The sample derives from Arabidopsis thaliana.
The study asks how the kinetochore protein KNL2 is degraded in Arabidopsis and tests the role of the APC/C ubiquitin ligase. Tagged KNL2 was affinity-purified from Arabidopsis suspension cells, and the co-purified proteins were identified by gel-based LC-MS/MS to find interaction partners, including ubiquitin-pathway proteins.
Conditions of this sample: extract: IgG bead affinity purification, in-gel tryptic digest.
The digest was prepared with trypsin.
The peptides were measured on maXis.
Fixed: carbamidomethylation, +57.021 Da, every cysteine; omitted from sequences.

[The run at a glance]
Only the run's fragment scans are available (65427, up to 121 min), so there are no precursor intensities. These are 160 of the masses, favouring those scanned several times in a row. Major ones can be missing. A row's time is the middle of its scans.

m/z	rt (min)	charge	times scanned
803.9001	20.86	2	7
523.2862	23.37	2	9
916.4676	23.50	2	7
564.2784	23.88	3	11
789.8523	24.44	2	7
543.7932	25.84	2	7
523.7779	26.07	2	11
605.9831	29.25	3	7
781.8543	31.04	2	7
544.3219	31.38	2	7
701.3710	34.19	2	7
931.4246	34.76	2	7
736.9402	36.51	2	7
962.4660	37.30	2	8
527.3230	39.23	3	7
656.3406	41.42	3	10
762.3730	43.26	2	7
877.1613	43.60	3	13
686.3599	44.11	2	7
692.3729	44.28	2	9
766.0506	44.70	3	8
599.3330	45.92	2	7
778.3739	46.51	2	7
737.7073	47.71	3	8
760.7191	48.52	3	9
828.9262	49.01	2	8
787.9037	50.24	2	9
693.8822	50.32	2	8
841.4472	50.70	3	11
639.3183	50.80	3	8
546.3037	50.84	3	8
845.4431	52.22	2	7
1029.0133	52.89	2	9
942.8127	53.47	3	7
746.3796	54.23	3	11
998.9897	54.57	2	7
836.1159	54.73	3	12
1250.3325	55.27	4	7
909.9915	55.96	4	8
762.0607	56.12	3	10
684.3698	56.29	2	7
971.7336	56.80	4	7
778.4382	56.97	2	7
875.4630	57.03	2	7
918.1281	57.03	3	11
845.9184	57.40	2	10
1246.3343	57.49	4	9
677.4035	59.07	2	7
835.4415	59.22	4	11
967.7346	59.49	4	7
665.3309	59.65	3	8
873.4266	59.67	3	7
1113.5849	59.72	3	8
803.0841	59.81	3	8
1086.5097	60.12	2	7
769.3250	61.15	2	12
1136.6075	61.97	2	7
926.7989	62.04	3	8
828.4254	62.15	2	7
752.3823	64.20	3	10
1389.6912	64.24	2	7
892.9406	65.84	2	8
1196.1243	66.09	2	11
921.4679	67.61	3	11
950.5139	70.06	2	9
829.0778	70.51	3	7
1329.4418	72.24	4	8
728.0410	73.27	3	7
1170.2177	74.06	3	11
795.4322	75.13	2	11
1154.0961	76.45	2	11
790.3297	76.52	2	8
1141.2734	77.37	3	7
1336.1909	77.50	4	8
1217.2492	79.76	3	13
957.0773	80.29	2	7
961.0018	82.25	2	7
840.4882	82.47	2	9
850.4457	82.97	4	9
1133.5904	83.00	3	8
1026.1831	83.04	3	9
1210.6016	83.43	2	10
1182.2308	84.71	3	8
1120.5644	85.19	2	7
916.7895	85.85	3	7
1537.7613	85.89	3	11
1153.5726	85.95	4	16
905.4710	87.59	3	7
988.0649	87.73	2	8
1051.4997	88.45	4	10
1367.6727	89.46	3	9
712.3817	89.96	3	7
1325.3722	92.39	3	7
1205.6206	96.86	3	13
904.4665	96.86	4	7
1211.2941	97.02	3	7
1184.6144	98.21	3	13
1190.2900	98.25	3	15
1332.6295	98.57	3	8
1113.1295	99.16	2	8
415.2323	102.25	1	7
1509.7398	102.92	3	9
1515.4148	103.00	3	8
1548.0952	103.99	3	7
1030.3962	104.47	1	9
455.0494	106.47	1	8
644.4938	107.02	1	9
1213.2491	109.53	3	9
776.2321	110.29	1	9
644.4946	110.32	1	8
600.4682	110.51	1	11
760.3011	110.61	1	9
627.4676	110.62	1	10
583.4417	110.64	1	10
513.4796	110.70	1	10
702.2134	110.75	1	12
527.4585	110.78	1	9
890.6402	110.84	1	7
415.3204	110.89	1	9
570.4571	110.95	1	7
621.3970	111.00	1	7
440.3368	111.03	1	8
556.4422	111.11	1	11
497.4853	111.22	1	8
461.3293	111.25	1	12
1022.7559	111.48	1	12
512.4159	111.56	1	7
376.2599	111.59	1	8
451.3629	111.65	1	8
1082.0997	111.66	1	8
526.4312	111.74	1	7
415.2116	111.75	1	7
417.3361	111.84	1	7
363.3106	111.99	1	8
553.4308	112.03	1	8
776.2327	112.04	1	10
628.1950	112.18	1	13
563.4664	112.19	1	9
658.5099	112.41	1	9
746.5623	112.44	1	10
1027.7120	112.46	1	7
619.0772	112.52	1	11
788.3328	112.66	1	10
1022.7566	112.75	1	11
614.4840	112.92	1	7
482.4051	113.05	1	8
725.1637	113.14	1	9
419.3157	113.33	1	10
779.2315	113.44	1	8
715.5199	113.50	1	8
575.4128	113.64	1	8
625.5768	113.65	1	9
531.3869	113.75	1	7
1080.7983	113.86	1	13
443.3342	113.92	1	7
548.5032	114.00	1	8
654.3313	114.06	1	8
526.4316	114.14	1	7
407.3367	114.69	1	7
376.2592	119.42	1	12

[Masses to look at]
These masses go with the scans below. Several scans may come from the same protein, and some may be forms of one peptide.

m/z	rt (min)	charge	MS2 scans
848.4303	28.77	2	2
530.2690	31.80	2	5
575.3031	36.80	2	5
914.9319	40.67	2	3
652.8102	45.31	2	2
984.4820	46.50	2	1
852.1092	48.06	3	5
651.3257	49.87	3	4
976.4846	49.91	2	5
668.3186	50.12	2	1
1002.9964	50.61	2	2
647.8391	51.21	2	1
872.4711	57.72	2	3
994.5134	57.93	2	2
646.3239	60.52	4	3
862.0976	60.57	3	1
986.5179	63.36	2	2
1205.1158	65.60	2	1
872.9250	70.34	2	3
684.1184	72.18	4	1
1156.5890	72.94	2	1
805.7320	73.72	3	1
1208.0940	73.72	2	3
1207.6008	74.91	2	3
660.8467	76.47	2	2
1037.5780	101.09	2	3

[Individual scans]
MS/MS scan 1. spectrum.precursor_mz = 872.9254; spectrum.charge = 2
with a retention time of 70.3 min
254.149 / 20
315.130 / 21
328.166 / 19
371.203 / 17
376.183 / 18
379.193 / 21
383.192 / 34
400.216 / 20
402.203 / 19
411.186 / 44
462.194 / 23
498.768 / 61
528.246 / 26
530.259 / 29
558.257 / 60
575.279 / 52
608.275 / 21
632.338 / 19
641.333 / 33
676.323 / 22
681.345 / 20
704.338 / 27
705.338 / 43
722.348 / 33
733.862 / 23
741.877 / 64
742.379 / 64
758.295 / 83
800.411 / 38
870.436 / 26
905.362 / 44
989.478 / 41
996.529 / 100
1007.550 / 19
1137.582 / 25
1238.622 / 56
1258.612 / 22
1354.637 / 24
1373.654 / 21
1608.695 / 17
Fragment ions: y10+ at 1137.582, y11+ +T at 1238.622, y13++ +PF at 741.877, b5+ at 608.275, y13++ 13C at 742.379
Peptide: DFPFTLDSFQSEAIK
ID confidence: 60%
Also possible: another sequence or form - 40%
Protein: DExH-box ATP-dependent RNA helicase DExH9 (MTR4, Q9XIF2), if the peptide is right

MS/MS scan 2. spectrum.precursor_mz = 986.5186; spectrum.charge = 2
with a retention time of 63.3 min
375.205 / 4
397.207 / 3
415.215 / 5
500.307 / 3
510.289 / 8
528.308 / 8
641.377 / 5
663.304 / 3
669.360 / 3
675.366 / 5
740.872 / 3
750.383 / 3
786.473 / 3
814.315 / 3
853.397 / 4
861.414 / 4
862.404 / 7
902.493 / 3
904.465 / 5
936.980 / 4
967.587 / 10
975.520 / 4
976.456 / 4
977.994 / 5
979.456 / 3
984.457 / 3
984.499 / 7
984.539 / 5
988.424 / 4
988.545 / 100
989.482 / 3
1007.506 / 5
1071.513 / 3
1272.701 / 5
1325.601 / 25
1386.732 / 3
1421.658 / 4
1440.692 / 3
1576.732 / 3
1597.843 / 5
Fragment ions: y3+ +KPM at 375.205, y9+ at 1007.506, y18++ at 936.980, b16+ at 1597.843, y9-H2O+ at 989.482, parent-NH3++ at 977.994
Peptide: VPSPSSLSPLPAFSMVKPM
ID confidence: 50%
Also possible: another sequence or form - 50%
Protein: Vacuolar-sorting protein BRO1 (BRO1, F4HXZ1), if the peptide is right

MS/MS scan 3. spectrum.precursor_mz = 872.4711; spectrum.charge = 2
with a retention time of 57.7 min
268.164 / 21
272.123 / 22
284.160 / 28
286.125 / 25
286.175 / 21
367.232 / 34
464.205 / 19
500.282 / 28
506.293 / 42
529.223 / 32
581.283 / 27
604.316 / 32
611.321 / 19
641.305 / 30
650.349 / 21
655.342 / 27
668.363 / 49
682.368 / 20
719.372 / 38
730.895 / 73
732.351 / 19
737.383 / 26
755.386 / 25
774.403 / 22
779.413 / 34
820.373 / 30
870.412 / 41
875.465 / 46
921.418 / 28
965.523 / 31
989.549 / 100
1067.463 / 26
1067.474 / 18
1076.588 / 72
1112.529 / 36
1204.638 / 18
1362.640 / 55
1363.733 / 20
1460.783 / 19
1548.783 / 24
Fragment ions: y5+ at 611.321, y6+ +A at 682.368, y7+ +P at 779.413, y9+ +PL at 989.549, y10+ +S at 1076.588, y13+ +SSL at 1363.733, y14+ +P at 1460.783, y14++ at 730.895, y15++ +S at 774.403, b3+ +VPS at 284.160, b7+ at 668.363, b8+ +S at 755.386, b10+ +PL at 965.523, y8-NH3+ at 875.465, b7-H2O+ at 650.349, b8-H2O+ at 737.383, int. SPS at 272.123
Peptide: VPSPSSLSPLPAFSMVK
ID confidence: 99%
Protein: Vacuolar-sorting protein BRO1 (BRO1, F4HXZ1)

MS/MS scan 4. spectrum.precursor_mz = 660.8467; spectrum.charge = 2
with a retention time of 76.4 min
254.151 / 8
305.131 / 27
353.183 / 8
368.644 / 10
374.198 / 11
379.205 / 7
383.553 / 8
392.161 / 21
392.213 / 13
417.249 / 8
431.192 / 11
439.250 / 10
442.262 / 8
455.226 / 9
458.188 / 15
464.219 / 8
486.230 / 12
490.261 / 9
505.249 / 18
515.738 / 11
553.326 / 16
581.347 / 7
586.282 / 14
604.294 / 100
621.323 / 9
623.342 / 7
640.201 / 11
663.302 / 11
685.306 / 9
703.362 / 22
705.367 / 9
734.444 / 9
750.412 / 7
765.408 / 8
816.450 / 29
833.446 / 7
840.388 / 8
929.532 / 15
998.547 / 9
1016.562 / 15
Fragment ions: y4+ at 392.213, y6+ +PD at 604.294, y7+ +V at 703.362, y8+ +L at 816.450, y9+ +I at 929.532, y10+ +S at 1016.562, b2+ +[+26.0157]-MF at 305.131, b3+ +S at 392.161, b4+ +I at 505.249, y6-H2O+ at 586.282, y10-H2O+ at 998.547, int. PDSSA at 458.188
Peptide: [+26.0157]-MFSILVPDSSAK
ID confidence: 90%
Protein: Vacuolar-sorting protein BRO1 (BRO1, F4HXZ1)

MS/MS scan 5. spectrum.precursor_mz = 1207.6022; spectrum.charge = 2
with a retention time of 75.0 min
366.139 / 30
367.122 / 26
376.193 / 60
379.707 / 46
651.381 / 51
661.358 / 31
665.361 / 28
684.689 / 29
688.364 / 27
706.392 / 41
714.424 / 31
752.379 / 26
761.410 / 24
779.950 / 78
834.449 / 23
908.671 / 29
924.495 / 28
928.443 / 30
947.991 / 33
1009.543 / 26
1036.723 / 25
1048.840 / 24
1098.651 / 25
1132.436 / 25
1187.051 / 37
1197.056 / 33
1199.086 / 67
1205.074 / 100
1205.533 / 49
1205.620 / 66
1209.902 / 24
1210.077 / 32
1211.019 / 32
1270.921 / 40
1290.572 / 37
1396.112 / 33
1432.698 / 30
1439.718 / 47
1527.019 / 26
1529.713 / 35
Fragment ions: y13+ at 1432.698, b7+ at 651.381, b14+ at 1439.718, b9-NH3+ at 834.449, parent-NH3++ at 1199.086
Peptide: GAPAQLIEAMNTLESSINGNLDR
ID confidence: 60%
Also possible: another sequence or form - 40%
Protein: Vacuolar-sorting protein BRO1 (BRO1, F4HXZ1), if the peptide is right

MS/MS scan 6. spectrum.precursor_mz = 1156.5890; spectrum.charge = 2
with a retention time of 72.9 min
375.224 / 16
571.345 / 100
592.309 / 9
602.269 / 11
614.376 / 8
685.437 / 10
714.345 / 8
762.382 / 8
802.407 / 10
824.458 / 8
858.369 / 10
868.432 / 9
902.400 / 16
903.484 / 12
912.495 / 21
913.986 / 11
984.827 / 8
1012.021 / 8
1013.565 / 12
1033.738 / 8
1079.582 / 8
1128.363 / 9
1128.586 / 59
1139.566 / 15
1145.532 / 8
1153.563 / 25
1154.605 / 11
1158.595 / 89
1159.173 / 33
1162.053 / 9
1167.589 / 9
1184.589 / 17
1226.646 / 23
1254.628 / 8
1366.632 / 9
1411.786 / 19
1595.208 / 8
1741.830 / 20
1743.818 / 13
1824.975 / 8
Fragment ions: y3+ +DLK at 375.224, y5+ +PV at 571.345, y10+ at 1013.565, y11+ +D at 1128.586, y14+ +LAV at 1411.786, y18++ at 912.495, b11+ at 1184.589, b17+ at 1741.830, y18-H2O++ at 903.484
Peptide: EMDLPDSILAVDGNSALPVDLK
ID confidence: 90%
Protein: Vacuolar-sorting protein BRO1 (BRO1, F4HXZ1)

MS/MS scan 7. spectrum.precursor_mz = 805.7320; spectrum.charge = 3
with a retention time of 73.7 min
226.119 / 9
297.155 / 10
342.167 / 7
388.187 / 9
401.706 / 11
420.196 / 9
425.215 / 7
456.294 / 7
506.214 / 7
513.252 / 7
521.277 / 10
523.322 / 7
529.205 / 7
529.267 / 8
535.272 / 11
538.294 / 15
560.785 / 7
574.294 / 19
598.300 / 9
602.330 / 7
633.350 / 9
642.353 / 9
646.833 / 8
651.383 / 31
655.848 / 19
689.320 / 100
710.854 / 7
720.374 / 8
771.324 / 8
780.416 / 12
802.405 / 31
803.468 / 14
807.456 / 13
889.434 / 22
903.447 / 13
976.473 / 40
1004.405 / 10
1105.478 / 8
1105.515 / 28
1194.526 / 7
Fragment ions: y5+ at 574.294, y6+ +N[+0.9840] at 689.320, y7+ +I at 802.405, y7++ at 401.706, y8+ +S at 889.434, y9+ +S at 976.473, y10+ +E at 1105.515, b3+ +GAP at 226.119, b4+ +A at 297.155, b5+ +Q at 425.215, b6+ +L at 538.294, b7+ +I at 651.383, b8+ +E at 780.416, b6-NH3+ at 521.277, int. PAQLI at 523.322
Peptide: GAPAQLIEAMNTLESSIN[+0.9840]GNLDR
ID confidence: 98%
Protein: Vacuolar-sorting protein BRO1 (BRO1, F4HXZ1)

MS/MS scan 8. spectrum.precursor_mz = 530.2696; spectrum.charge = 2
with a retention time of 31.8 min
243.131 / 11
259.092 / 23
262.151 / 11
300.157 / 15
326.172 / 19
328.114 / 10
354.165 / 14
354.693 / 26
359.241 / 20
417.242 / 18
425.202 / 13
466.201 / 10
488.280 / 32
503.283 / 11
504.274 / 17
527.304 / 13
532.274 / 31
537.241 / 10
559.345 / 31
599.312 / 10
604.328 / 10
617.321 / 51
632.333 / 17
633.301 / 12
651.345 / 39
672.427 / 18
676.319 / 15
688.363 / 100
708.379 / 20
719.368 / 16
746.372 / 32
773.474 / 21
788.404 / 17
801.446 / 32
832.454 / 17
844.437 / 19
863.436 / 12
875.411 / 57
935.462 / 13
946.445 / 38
Fragment ions: y3+ +IAR at 359.241, y4+ +E at 488.280, y5+ +E at 617.321, y6+ +A at 688.363, y7+ +I at 801.446, b2+ +EE at 259.092, y5-H2O+ at 599.312, y5-H2O++ at 300.157, b3-H2O+ at 354.165, b4-H2O+ at 425.202
Peptide: EEIAEEIAR
ID confidence: 95%
Protein: Vacuolar-sorting protein BRO1 (BRO1, F4HXZ1)

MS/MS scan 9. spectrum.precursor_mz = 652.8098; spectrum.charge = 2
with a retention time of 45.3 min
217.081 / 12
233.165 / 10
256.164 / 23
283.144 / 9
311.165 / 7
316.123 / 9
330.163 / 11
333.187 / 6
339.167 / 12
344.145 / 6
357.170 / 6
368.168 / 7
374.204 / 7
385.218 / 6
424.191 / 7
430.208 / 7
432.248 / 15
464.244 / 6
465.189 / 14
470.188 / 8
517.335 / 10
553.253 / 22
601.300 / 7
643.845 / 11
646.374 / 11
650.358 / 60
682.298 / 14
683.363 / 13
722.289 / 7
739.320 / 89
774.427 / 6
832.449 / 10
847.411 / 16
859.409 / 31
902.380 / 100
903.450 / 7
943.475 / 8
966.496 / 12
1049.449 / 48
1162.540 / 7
Fragment ions: y4+ at 553.253, y5+ +E at 682.298, y6+ +G at 739.320, y7+ +Y at 902.380, y8+ +F at 1049.449, y9+ +L at 1162.540, b3+ +AAL at 256.164, y3-NH3+ at 465.189, y6-NH3+ at 722.289, b4-H2O+ at 385.218
Peptide: AALFYGEACFR
ID confidence: 99%
Protein: Vacuolar-sorting protein BRO1 (BRO1, F4HXZ1)

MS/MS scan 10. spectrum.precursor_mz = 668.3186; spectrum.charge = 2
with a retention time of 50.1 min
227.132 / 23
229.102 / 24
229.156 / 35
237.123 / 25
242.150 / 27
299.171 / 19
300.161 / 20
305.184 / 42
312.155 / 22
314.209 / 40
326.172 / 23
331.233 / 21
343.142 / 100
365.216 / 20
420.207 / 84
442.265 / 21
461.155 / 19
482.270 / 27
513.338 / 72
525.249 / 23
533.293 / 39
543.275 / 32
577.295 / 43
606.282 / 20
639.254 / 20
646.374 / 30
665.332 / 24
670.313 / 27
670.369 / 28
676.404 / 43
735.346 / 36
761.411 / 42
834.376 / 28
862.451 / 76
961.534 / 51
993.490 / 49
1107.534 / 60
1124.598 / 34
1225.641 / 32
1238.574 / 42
Fragment ions: y3+ +ASK at 305.184, y4+ +D at 420.207, y5+ +L at 533.293, y6+ +I at 646.374, y7+ +D at 761.411, y8+ +T at 862.451, y9+ +M at 993.490, y10+ +N at 1107.534, y11+ +M at 1238.574, b2+ +PM at 229.102, b3+ +N at 343.142
Peptide: PMNMTDILDASK
ID confidence: 99%
Protein: Vacuolar-sorting protein BRO1 (BRO1, F4HXZ1)

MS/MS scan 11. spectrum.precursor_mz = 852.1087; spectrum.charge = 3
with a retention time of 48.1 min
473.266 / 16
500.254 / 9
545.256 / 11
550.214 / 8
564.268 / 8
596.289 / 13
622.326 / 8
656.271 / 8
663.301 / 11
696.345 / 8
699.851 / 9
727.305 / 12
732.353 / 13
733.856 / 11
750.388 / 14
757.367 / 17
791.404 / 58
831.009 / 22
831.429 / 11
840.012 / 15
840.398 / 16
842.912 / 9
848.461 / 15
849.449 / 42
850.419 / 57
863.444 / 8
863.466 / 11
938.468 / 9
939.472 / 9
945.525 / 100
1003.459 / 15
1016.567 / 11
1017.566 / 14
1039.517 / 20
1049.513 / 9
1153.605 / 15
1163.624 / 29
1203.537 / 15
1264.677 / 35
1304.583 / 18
Fragment ions: nothing assigned
Peptide: unknown

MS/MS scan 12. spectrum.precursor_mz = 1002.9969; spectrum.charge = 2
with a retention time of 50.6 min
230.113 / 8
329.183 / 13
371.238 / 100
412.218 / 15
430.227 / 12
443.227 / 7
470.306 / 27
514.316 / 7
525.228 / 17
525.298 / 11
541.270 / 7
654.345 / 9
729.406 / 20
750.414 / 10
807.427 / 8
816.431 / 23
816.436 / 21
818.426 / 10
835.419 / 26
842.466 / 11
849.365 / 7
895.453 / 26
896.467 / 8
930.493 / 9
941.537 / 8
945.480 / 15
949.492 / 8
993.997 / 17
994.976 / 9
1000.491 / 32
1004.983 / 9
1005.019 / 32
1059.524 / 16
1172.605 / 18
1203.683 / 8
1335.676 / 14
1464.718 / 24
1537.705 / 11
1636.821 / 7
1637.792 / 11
Fragment ions: y7+ at 842.466, y8+ +V at 941.537, y10+ +YV at 1203.683, y16++ at 895.453, b6-H2O+ at 525.228, parent-H2O++ at 993.997
Peptide: GGTPTESGDYVVTLDQIPR
ID confidence: 60%
Also possible: another sequence or form - 40%
Protein: Appr-1-p processing enzyme family protein (At1g69340, Q94JV1), if the peptide is right

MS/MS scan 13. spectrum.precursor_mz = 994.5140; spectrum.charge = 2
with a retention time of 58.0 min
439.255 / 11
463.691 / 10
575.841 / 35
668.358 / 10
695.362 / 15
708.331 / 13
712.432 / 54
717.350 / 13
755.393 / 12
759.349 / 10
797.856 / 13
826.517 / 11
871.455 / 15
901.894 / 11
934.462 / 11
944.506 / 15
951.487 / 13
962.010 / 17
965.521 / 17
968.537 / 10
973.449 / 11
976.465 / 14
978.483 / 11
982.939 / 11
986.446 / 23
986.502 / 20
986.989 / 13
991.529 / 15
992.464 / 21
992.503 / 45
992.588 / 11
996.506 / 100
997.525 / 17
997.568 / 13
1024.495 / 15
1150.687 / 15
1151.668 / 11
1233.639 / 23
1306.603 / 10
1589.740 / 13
Relative to scan 3, this peptide measures about 244.09 Da heavier. Recurring here: that scan's b7+, b8+ and b10+. Shifted by that mass: scan 3's y9+ to 1233.639 (y11+ here).
Fragment ions: y6+ at 708.331, y11+ at 1233.639, b7+ at 668.358, b8+ +S at 755.393, b10+ +PL at 965.521, b17++ at 871.455
Peptide: VPSPSSLSPLPAFSM[+15.9949]VKPM
ID confidence: 65%
Also possible: another sequence or form - 35%
Protein: Vacuolar-sorting protein BRO1 (BRO1, F4HXZ1), if the peptide is right

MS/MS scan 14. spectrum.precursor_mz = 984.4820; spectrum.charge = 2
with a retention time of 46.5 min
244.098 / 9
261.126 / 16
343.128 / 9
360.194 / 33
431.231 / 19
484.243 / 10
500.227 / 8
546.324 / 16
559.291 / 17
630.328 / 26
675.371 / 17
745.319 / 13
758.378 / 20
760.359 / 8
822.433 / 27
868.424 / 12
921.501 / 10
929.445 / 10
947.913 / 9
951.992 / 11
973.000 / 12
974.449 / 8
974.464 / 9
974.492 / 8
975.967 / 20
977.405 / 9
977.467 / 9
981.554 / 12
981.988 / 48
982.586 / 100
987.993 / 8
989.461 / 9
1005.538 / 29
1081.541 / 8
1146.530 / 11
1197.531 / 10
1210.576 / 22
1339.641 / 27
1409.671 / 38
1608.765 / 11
Fragment ions: y5+ at 546.324, y6+ +E at 675.371, y7+ +F at 822.433, y8+ +V at 921.501, y9+ +C at 1081.541, y10+ +E at 1210.576, y12+ +AQ at 1409.671, y14+ +AQ at 1608.765, b2+ +LM[+15.9949] at 261.126, b3+ +V at 360.194, b4+ +A at 431.231, b5+ +Q at 559.291, b6+ +A at 630.328, b7+ +Q at 758.378, b10+ +ECV at 1146.530, y13-H2O++ at 760.359, parent-NH3++ at 975.967
Peptide: LM[+15.9949]VAQAQECVFENTIAK
ID confidence: 99%
Protein: Vacuolar-sorting protein BRO1 (BRO1, F4HXZ1)

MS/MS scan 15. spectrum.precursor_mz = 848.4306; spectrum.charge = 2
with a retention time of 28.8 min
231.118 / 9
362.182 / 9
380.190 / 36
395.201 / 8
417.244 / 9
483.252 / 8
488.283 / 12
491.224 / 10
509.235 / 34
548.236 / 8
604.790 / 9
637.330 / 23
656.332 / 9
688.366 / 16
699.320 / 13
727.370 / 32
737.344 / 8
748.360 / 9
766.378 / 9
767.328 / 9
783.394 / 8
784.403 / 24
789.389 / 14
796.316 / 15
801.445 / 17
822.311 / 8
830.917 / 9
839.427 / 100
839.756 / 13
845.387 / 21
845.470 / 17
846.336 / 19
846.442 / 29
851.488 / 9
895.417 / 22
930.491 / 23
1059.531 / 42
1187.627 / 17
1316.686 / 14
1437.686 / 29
Compared with scan 8, the neutral mass is about 636.32 Da heavier. Shared peaks include that scan's y4+, y6+ and y7+. Shifted by that mass: that scan's b2+ to 895.417 (b7+ here).
Fragment ions: y4+ at 488.283, y6+ +AE at 688.366, y7+ +I at 801.445, y8+ +E at 930.491, y9+ +E at 1059.531, y10+ +K at 1187.627, y12++ +HE at 727.370, b3+ +ELH at 380.190, b4+ +E at 509.235, b5+ +K at 637.330, b6+ +E at 766.378, b7+ +E at 895.417, b10++ +IAE at 604.790, b3-H2O+ at 362.182, b4-H2O+ at 491.224, b6-H2O+ at 748.360, parent-H2O++ at 839.427, int. HEK at 395.201
Peptide: ELHEKEEIAEEIAR
ID confidence: 99%
Protein: Vacuolar-sorting protein BRO1 (BRO1, F4HXZ1)

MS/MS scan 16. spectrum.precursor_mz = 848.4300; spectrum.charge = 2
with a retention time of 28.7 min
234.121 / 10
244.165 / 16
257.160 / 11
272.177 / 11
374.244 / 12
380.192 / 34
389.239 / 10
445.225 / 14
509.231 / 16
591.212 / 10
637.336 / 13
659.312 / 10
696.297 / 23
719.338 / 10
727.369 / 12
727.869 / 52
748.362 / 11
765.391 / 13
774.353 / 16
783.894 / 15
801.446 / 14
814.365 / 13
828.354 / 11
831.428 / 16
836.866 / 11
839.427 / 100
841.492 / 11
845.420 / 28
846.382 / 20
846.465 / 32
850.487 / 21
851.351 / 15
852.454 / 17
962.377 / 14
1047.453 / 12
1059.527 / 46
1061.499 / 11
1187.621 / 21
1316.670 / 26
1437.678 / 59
Same precursor as scan 15 and at about the same time. Shared peaks include that scan's b3+, b4+, b5+, y7+, y9+, y10+ and y12++.
Fragment ions: y7+ at 801.446, y9+ +EE at 1059.527, y10+ +K at 1187.621, y11+ +E at 1316.670, y12++ +H at 727.369, b3+ +ELH at 380.192, b4+ +E at 509.231, b5+ +K at 637.336, b6-H2O+ at 748.362, parent-H2O++ at 839.427
Peptide: ELHEKEEIAEEIAR
ID confidence: 90%
Protein: Vacuolar-sorting protein BRO1 (BRO1, F4HXZ1)

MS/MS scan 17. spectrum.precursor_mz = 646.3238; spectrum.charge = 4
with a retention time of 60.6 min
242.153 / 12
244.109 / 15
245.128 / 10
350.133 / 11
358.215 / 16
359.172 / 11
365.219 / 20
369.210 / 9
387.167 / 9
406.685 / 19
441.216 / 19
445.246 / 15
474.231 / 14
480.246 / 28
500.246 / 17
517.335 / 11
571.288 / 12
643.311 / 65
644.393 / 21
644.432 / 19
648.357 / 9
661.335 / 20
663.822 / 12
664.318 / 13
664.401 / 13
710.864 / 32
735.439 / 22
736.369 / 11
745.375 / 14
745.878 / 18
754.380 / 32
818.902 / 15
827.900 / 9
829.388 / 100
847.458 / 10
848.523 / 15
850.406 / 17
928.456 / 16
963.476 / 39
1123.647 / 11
Fragment ions: y3+ +AFK at 365.219, y4+ +D at 480.246, y5+ +Y at 643.311, y6+ +W at 829.388, y7+ +V at 928.456, y16++ at 963.476, b2+ +FP at 245.128, b3+ +I at 358.215, b4+ +S at 445.246, b12++ at 661.335, b12+++ at 441.216, b13++ +V at 710.864, b14++ +S at 754.380, b15++ +F at 827.900, y6-NH3++ at 406.685, b14-H2O++ at 745.375, b14-NH3++ at 745.878, b15-H2O++ at 818.902, int. YDA at 350.133
Peptide: FPISPDKDHVNAVSFVWYDAFK
ID confidence: 99%
Protein: Vacuolar-sorting protein BRO1 (BRO1, F4HXZ1)

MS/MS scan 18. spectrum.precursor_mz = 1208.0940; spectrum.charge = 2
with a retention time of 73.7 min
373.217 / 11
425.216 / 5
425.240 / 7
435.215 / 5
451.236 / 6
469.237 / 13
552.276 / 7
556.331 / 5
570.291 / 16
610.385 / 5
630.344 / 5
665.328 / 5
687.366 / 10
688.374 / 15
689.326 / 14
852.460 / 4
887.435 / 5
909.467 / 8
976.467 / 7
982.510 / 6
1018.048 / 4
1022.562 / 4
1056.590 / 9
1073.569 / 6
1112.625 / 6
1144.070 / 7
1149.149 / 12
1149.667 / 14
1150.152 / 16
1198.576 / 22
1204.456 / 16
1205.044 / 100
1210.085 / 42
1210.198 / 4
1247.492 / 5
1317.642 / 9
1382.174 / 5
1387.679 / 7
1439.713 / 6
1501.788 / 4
Fragment ions: y6+ at 689.326, y9+ +SSI at 976.467, y21++ at 1144.070, b5+ at 425.216, b10+ at 982.510, b14+ at 1439.713
Peptide: GAPAQLIEAMNTLESSIN[+0.9840]GNLDR
ID confidence: 45%
Also possible: GAPAQLIEAMNTLESSINGN[+0.9840]LDR - 10%; another sequence or form - 45%
Protein: Vacuolar-sorting protein BRO1 (BRO1, F4HXZ1), if the peptide is right

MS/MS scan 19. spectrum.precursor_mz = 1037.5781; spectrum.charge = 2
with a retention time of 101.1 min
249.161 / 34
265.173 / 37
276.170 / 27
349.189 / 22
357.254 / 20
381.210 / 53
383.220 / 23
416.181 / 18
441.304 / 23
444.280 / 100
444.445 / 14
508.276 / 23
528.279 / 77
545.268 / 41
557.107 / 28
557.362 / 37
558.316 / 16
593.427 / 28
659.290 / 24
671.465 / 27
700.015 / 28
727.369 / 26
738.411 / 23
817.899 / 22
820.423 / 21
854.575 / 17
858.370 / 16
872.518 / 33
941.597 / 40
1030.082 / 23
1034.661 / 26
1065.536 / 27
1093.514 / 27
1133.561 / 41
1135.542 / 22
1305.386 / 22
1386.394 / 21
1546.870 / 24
Fragment ions: y3+ +PLK at 357.254, y4+ +S at 444.280, y5+ +I at 557.362, y8+ +ALI at 854.575, y9+ +S at 941.597, y14+ at 1546.870, b4+ at 381.210, b5+ +F at 528.279, b10+ at 1133.561
Peptide: [-17.0265]-QVGIFYEEALSALIISPLK
ID confidence: 90%
Protein: Vacuolar-sorting protein BRO1 (BRO1, F4HXZ1)

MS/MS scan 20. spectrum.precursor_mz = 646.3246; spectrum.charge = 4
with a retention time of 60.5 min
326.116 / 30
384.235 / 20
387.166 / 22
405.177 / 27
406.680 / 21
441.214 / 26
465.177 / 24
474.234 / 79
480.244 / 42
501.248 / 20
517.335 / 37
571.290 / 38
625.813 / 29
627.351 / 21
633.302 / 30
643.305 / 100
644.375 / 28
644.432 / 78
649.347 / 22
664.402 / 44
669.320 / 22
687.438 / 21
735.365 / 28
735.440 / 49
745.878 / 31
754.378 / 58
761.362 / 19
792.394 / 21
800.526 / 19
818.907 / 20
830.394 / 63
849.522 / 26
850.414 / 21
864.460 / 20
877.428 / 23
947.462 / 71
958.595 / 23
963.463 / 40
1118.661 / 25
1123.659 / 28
Same precursor as scan 17 and at about the same time. Shared peaks include scan 17's b14++, y4+, y5+ and y16++.
Fragment ions: y4+ at 480.244, y5+ +Y at 643.305, y16++ at 963.463, b11++ at 625.813, b14++ +AVS at 754.378, y6-NH3++ at 406.680, b14-NH3++ at 745.878, b15-H2O++ at 818.907, int. WYD at 465.177
Peptide: FPISPDKDHVNAVSFVWYDAFK
ID confidence: 60%
Also possible: another sequence or form - 40%
Protein: Vacuolar-sorting protein BRO1 (BRO1, F4HXZ1), if the peptide is right

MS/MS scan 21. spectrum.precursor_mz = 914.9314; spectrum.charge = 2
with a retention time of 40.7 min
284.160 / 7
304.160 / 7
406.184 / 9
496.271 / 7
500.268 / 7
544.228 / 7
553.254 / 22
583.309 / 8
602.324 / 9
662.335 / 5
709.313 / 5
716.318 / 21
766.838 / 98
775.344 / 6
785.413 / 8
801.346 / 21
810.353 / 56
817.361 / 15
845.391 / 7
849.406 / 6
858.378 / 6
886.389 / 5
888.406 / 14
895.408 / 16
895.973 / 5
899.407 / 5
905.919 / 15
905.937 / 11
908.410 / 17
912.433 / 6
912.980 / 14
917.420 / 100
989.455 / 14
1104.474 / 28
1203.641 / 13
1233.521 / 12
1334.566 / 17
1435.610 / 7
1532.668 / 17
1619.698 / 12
Fragment ions: y2+ +ER at 304.160, y16++ at 858.378, b5+ at 496.271, y15-NH3++ at 801.346, parent-H2O++ at 905.919
Peptide: LPADVGDENGETVIDER
ID confidence: 60%
Also possible: another sequence or form - 40%
Protein: Appr-1-p processing enzyme family protein (At1g69340, Q94JV1), if the peptide is right

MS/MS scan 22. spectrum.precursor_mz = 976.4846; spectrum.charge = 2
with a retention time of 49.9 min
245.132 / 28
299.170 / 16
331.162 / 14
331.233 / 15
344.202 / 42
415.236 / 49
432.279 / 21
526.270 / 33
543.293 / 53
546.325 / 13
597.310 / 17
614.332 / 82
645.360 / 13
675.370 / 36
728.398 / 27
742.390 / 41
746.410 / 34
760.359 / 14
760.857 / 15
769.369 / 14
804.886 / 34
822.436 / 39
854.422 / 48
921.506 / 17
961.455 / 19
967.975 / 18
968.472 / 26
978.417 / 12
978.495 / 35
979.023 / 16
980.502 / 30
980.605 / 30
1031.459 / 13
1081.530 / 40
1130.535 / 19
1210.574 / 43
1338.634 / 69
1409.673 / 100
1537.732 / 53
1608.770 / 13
Against scan 14, this peptide measures about 15.99 Da lighter. The peaks in common include that scan's y5+, y6+, y7+, y8+, y9+, y10+, y12+ and y14+. Moved by the same mass: scan 14's b2+ to 245.132, b3+ to 344.202, b4+ to 415.236, b5+ to 543.293, b6+ to 614.332.
Fragment ions: y3+ +IAK at 331.233, y4+ +T at 432.279, y5+ +N at 546.325, y6+ +E at 675.370, y7+ +F at 822.436, y8+ +V at 921.506, y9+ +C at 1081.530, y10+ +E at 1210.574, y11+ +Q at 1338.634, y12+ +A at 1409.673, y13+ +Q at 1537.732, y13++ at 769.369, y14+ +A at 1608.770, y14++ at 804.886, y15++ +V at 854.422, b2+ +LM at 245.132, b3+ +V at 344.202, b4+ +A at 415.236, b5+ +Q at 543.293, b6+ +A at 614.332, b7+ +Q at 742.390, b9+ +EC at 1031.459, b10+ +V at 1130.535, y13-H2O++ at 760.359, y13-NH3++ at 760.857, b5-NH3+ at 526.270, b6-NH3+ at 597.310, parent-NH3++ at 967.975, int. VAQ at 299.170, parent-NH3++ 13C at 968.472
Peptide: LMVAQAQECVFENTIAK
ID confidence: 99%
Protein: Vacuolar-sorting protein BRO1 (BRO1, F4HXZ1)

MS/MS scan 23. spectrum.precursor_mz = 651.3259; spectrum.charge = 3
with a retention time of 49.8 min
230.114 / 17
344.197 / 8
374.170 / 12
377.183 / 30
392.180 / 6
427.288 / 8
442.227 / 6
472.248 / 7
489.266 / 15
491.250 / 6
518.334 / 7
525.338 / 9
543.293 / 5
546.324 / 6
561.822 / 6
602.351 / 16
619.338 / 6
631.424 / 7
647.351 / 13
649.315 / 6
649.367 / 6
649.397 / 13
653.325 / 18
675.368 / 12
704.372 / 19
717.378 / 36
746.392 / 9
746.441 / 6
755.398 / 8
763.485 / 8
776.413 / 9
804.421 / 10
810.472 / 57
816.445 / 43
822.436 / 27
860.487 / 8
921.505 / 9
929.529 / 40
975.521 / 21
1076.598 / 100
Same neutral mass as scan 22, in a different charge state and at about the same time. The peaks in common include that scan's b3+, b5+, y5+, y6+, y7+ and y8+.
Fragment ions: y5+ at 546.324, y6+ +E at 675.368, y7+ +F at 822.436, y8+ +V at 921.505, b3+ +LMV at 344.197, b5+ +AQ at 543.293, y7-H2O+ at 804.421
Peptide: LMVAQAQECVFENTIAK
ID confidence: 90%
Protein: Vacuolar-sorting protein BRO1 (BRO1, F4HXZ1)

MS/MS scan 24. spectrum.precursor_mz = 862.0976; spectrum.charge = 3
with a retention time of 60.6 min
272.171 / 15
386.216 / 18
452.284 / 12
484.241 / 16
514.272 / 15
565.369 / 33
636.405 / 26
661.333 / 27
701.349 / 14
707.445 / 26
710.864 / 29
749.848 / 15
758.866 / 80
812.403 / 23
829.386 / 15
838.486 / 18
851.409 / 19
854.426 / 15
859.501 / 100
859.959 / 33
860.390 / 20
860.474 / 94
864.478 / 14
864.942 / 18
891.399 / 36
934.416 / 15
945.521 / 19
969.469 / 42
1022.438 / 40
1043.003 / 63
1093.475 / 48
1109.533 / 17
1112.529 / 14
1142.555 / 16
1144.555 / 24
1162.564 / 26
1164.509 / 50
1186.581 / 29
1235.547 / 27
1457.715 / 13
Fragment ions: y6+ at 829.386, y9+ +SFV at 1162.564, y21+++ at 812.403, b12++ at 661.333, b13++ +V at 710.864, b19++ at 1109.533, y9-H2O+ at 1144.555
Peptide: FPISPDKDHVNAVSFVWYDAFK picked at isotope +2
ID confidence: 60%
Also possible: another sequence or form - 40%
Protein: Vacuolar-sorting protein BRO1 (BRO1, F4HXZ1), if the peptide is right

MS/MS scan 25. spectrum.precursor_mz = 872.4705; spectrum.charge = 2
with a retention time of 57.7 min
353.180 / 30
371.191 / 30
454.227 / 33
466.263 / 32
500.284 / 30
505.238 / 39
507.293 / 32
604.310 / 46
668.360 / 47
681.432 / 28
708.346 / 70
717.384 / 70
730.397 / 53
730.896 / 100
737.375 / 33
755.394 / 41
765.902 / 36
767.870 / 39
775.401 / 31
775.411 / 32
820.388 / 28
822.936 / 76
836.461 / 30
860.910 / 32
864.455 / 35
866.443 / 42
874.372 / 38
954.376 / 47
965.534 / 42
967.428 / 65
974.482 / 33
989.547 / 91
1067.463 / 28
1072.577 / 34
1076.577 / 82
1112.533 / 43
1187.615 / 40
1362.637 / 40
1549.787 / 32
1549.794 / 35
Same precursor as scan 3 and at about the same time. Recurring here: that scan's b7+, b8+, b10+, y9+, y10+ and y14++.
Fragment ions: y9+ at 989.547, y10+ +S at 1076.577, y14++ at 730.896, y16++ +PS at 822.936, b7+ at 668.360, b8+ +S at 755.394, b10+ +PL at 965.534, y15-NH3++ at 765.902, b8-H2O+ at 737.375
Peptide: VPSPSSLSPLPAFSMVK
ID confidence: 90%
Protein: Vacuolar-sorting protein BRO1 (BRO1, F4HXZ1)

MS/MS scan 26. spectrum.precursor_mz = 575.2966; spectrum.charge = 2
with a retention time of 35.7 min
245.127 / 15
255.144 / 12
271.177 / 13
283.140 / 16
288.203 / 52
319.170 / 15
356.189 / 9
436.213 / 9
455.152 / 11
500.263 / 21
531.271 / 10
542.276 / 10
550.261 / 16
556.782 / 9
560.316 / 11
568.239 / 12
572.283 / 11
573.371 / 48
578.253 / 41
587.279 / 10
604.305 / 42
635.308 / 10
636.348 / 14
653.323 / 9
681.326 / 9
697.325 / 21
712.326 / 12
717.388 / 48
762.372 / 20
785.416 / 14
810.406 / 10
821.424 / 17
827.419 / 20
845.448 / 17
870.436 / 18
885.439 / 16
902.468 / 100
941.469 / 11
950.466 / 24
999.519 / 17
Fragment ions: nothing assigned
Peptide: unknown
Part of the spectrum fits: FPGQLNSDLR, 2+, precursor 573.80. Ions: b2+ at 245.127, y2+ at 288.203, y5+ at 604.305, y6+ at 717.388, y7+ at 845.448, y8+ at 902.468, y9+ at 999.519

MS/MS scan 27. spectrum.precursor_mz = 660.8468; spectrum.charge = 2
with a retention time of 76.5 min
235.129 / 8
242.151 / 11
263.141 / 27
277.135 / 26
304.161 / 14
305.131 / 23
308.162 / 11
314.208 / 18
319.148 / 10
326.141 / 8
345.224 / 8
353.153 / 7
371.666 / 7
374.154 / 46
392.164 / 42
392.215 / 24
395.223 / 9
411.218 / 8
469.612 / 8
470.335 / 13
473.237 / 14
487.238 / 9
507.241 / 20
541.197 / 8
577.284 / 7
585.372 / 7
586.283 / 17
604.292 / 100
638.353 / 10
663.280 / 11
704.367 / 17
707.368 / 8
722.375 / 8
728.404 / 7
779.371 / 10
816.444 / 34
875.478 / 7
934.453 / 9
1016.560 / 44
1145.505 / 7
Same precursor as scan 4 and at about the same time. The peaks in common include scan 4's b2+, b3+, y4+, y6+, y8+ and y10+.
Fragment ions: y4+ at 392.215, y5+ +D at 507.241, y6+ +P at 604.292, y8+ +LV at 816.444, y10+ +SI at 1016.560, b2+ +[+26.0157]-MF at 305.131, b3+ +S at 392.164, y6-H2O+ at 586.283, b3-H2O+ at 374.154, b4-H2O+ at 487.238, a2+ at 277.135, int. SIL at 314.208
Peptide: [+26.0157]-MFSILVPDSSAK
ID confidence: 90%
Protein: Vacuolar-sorting protein BRO1 (BRO1, F4HXZ1)

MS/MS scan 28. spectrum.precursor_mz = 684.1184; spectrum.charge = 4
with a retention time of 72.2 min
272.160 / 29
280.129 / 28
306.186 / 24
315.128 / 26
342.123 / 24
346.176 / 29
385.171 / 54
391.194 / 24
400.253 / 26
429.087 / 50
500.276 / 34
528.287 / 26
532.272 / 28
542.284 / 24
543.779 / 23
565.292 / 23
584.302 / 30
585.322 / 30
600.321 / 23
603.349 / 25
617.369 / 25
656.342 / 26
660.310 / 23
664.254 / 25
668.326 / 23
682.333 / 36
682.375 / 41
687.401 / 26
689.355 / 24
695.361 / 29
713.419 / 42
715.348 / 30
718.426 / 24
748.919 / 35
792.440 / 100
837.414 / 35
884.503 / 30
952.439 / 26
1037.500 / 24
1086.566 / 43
Fragment ions: y8++ at 500.276, y9+ +S at 1086.566, y9++ at 543.779, y10++ +I at 600.321, y12++ +LI at 713.419, y13++ +A at 748.919, y14++ +S at 792.440, y16++ +AL at 884.503, b7+ at 837.414, b9+ +EA at 1037.500, y3-H2O+ at 391.194, b5-NH3+ at 528.287, int. ALS at 272.160
Peptide: QVGIFYEEALSALIISPLKDHFDK
ID confidence: 90%
Protein: Vacuolar-sorting protein BRO1 (BRO1, F4HXZ1)

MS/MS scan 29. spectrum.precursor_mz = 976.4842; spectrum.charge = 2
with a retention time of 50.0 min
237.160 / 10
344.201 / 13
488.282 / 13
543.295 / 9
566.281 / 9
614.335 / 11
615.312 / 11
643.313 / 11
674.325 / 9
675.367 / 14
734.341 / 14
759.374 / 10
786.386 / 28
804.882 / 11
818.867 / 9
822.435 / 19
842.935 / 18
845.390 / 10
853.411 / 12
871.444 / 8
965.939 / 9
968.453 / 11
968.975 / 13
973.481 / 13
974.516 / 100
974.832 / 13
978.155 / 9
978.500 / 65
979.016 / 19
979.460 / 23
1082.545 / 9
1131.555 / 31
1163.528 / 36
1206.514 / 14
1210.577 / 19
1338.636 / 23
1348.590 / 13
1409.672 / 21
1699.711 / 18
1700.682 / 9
Same precursor as scan 22 and at about the same time. Recurring here: scan 22's b5+, b6+, y6+, y7+, y10+, y11+, y12+ and y14++.
Fragment ions: y6+ at 675.367, y7+ +F at 822.435, y10+ +ECV at 1210.577, y11+ +Q at 1338.636, y12+ +A at 1409.672, y14++ +AQ at 804.882, b3+ +LMV at 344.201, b5+ +AQ at 543.295, b6+ +A at 614.335
Peptide: LMVAQAQECVFENTIAK
ID confidence: 90%
Protein: Vacuolar-sorting protein BRO1 (BRO1, F4HXZ1)

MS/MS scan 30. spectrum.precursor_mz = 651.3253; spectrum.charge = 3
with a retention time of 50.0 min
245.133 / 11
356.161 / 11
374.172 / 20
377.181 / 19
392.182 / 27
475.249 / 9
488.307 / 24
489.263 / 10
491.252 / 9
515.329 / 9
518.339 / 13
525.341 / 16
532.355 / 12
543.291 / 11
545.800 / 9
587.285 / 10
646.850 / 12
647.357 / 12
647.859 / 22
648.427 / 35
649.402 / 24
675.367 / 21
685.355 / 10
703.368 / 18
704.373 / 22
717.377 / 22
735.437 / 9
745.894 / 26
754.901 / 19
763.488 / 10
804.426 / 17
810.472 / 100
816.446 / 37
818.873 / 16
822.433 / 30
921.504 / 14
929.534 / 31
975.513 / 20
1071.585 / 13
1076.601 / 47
Same neutral mass as scan 29, at another charge and at about the same time. Recurring here: that scan's b5+, y6+ and y7+.
Fragment ions: y6+ at 675.367, y7+ +F at 822.433, y8+ +V at 921.504, b2+ +LM at 245.133, b5+ +VAQ at 543.291, y7-H2O+ at 804.426
Peptide: LMVAQAQECVFENTIAK
ID confidence: 90%
Protein: Vacuolar-sorting protein BRO1 (BRO1, F4HXZ1)

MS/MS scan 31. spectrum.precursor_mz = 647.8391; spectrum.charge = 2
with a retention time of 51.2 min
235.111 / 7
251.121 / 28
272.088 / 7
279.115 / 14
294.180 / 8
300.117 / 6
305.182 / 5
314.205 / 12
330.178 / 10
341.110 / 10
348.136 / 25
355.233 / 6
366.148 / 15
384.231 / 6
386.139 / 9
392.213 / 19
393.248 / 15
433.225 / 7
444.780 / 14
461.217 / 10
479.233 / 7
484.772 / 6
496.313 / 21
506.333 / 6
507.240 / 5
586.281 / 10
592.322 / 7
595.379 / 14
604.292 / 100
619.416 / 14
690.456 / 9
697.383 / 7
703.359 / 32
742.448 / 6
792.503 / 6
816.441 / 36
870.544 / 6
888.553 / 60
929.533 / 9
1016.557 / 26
Against scan 4, the neutral mass is about 26.02 Da lighter. Recurring here: scan 4's y4+, y6+, y7+, y8+, y9+ and y10+. Shifted by that mass: scan 4's b2+ to 279.115, b3+ to 366.148, b4+ to 479.233.
Fragment ions: y3+ +SAK at 305.182, y4+ +S at 392.213, y5+ +D at 507.240, y6+ +P at 604.292, y7+ +V at 703.359, y8+ +L at 816.441, y9+ +I at 929.533, y10+ +S at 1016.557, b2+ +MF at 279.115, b3+ +S at 366.148, b4+ +I at 479.233, b5+ +L at 592.322, y6-H2O+ at 586.281, b3-H2O+ at 348.136, b4-H2O+ at 461.217, a2+ at 251.121, int. PDS at 300.117, int. SIL at 314.205
Peptide: MFSILVPDSSAK
ID confidence: 99%
Protein: Vacuolar-sorting protein BRO1 (BRO1, F4HXZ1)
Looks chimeric with: SDSNPTALLVFK, 2+, precursor 646.35. Ions: y2+ at 294.180, y3+ at 393.248, y4+ at 506.333, y5+ at 619.416, y6+ at 690.456, y8+ at 888.553

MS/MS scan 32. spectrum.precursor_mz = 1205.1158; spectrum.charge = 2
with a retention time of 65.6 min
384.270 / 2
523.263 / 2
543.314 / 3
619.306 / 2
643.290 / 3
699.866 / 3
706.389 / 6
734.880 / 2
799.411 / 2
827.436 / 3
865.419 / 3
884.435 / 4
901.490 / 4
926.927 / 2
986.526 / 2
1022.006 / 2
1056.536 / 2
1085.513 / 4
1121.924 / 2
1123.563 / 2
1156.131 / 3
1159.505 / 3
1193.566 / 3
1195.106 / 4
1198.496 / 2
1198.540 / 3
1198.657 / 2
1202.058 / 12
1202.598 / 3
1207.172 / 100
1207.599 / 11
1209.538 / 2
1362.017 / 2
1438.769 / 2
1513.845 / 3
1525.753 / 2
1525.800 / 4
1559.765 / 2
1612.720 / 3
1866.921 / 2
Fragment ions: y8+ at 986.526, y14+ at 1438.769, y15+ +S at 1525.800, b6+ at 643.290, b8+ +QI at 884.435, b11+ +SGG at 1085.513
Peptide: EDVEAVQISGGPAGLEAELQQLR
ID confidence: 60%
Also possible: another sequence or form - 40%
Protein: Vacuolar-sorting protein BRO1 (BRO1, F4HXZ1), if the peptide is right

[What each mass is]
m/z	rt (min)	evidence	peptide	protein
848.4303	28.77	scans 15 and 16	ELHEKEEIAEEIAR	BRO1
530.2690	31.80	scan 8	EEIAEEIAR	BRO1
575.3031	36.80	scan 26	unknown	-
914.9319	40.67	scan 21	LPADVGDENGETVIDER (uncertain)	Appr-1-p processing enzyme family protein (Q94JV1), if the peptide is right
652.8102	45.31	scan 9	AALFYGEACFR	BRO1
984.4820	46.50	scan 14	LM[+15.9949]VAQAQECVFENTIAK	BRO1
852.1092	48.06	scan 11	unknown	-
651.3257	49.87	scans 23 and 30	LMVAQAQECVFENTIAK	BRO1
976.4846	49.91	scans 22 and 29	LMVAQAQECVFENTIAK	BRO1
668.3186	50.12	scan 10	PMNMTDILDASK	BRO1
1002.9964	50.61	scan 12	GGTPTESGDYVVTLDQIPR (uncertain)	Appr-1-p processing enzyme family protein (Q94JV1), if the peptide is right
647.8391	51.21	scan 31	MFSILVPDSSAK	BRO1
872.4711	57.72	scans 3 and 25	VPSPSSLSPLPAFSMVK	BRO1
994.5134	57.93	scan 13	VPSPSSLSPLPAFSM[+15.9949]VKPM (uncertain)	BRO1, if the peptide is right
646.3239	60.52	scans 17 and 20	FPISPDKDHVNAVSFVWYDAFK	BRO1
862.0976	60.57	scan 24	FPISPDKDHVNAVSFVWYDAFK picked at isotope +2 (uncertain)	BRO1, if the peptide is right
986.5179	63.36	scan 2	VPSPSSLSPLPAFSMVKPM (only a guess)	BRO1, if the peptide is right
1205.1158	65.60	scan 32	EDVEAVQISGGPAGLEAELQQLR (uncertain)	BRO1, if the peptide is right
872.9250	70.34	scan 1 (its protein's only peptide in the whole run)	DFPFTLDSFQSEAIK (uncertain)	MTR4, if the peptide is right (rests on one peptide)
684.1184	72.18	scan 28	QVGIFYEEALSALIISPLKDHFDK	BRO1
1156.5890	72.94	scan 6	EMDLPDSILAVDGNSALPVDLK	BRO1
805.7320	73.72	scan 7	GAPAQLIEAMNTLESSIN[+0.9840]GNLDR	BRO1
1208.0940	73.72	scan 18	GAPAQLIEAMNTLESSIN[+0.9840]GNLDR (only a guess)	BRO1, if the peptide is right
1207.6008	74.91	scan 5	GAPAQLIEAMNTLESSINGNLDR (uncertain)	BRO1, if the peptide is right
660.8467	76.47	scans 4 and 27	[+26.0157]-MFSILVPDSSAK	BRO1
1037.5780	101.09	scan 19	[-17.0265]-QVGIFYEEALSALIISPLK	BRO1

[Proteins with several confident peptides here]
- Scans 3, 4, 6, 7, 8, 9, 10, 14, 15, 16, 17, 19, 22, 23, 25, 27, 28, 29, 30 and 31: 12 peptides of Vacuolar-sorting protein BRO1 (BRO1, F4HXZ1). These scans cover residues 86-107, 193-209, 222-245, 255-265, 269-282, 299-321, 334-362, 365-376 and 409-430 of its 846 residues. Scans 2, 5, 13, 18, 20, 24 and 32 may belong here too.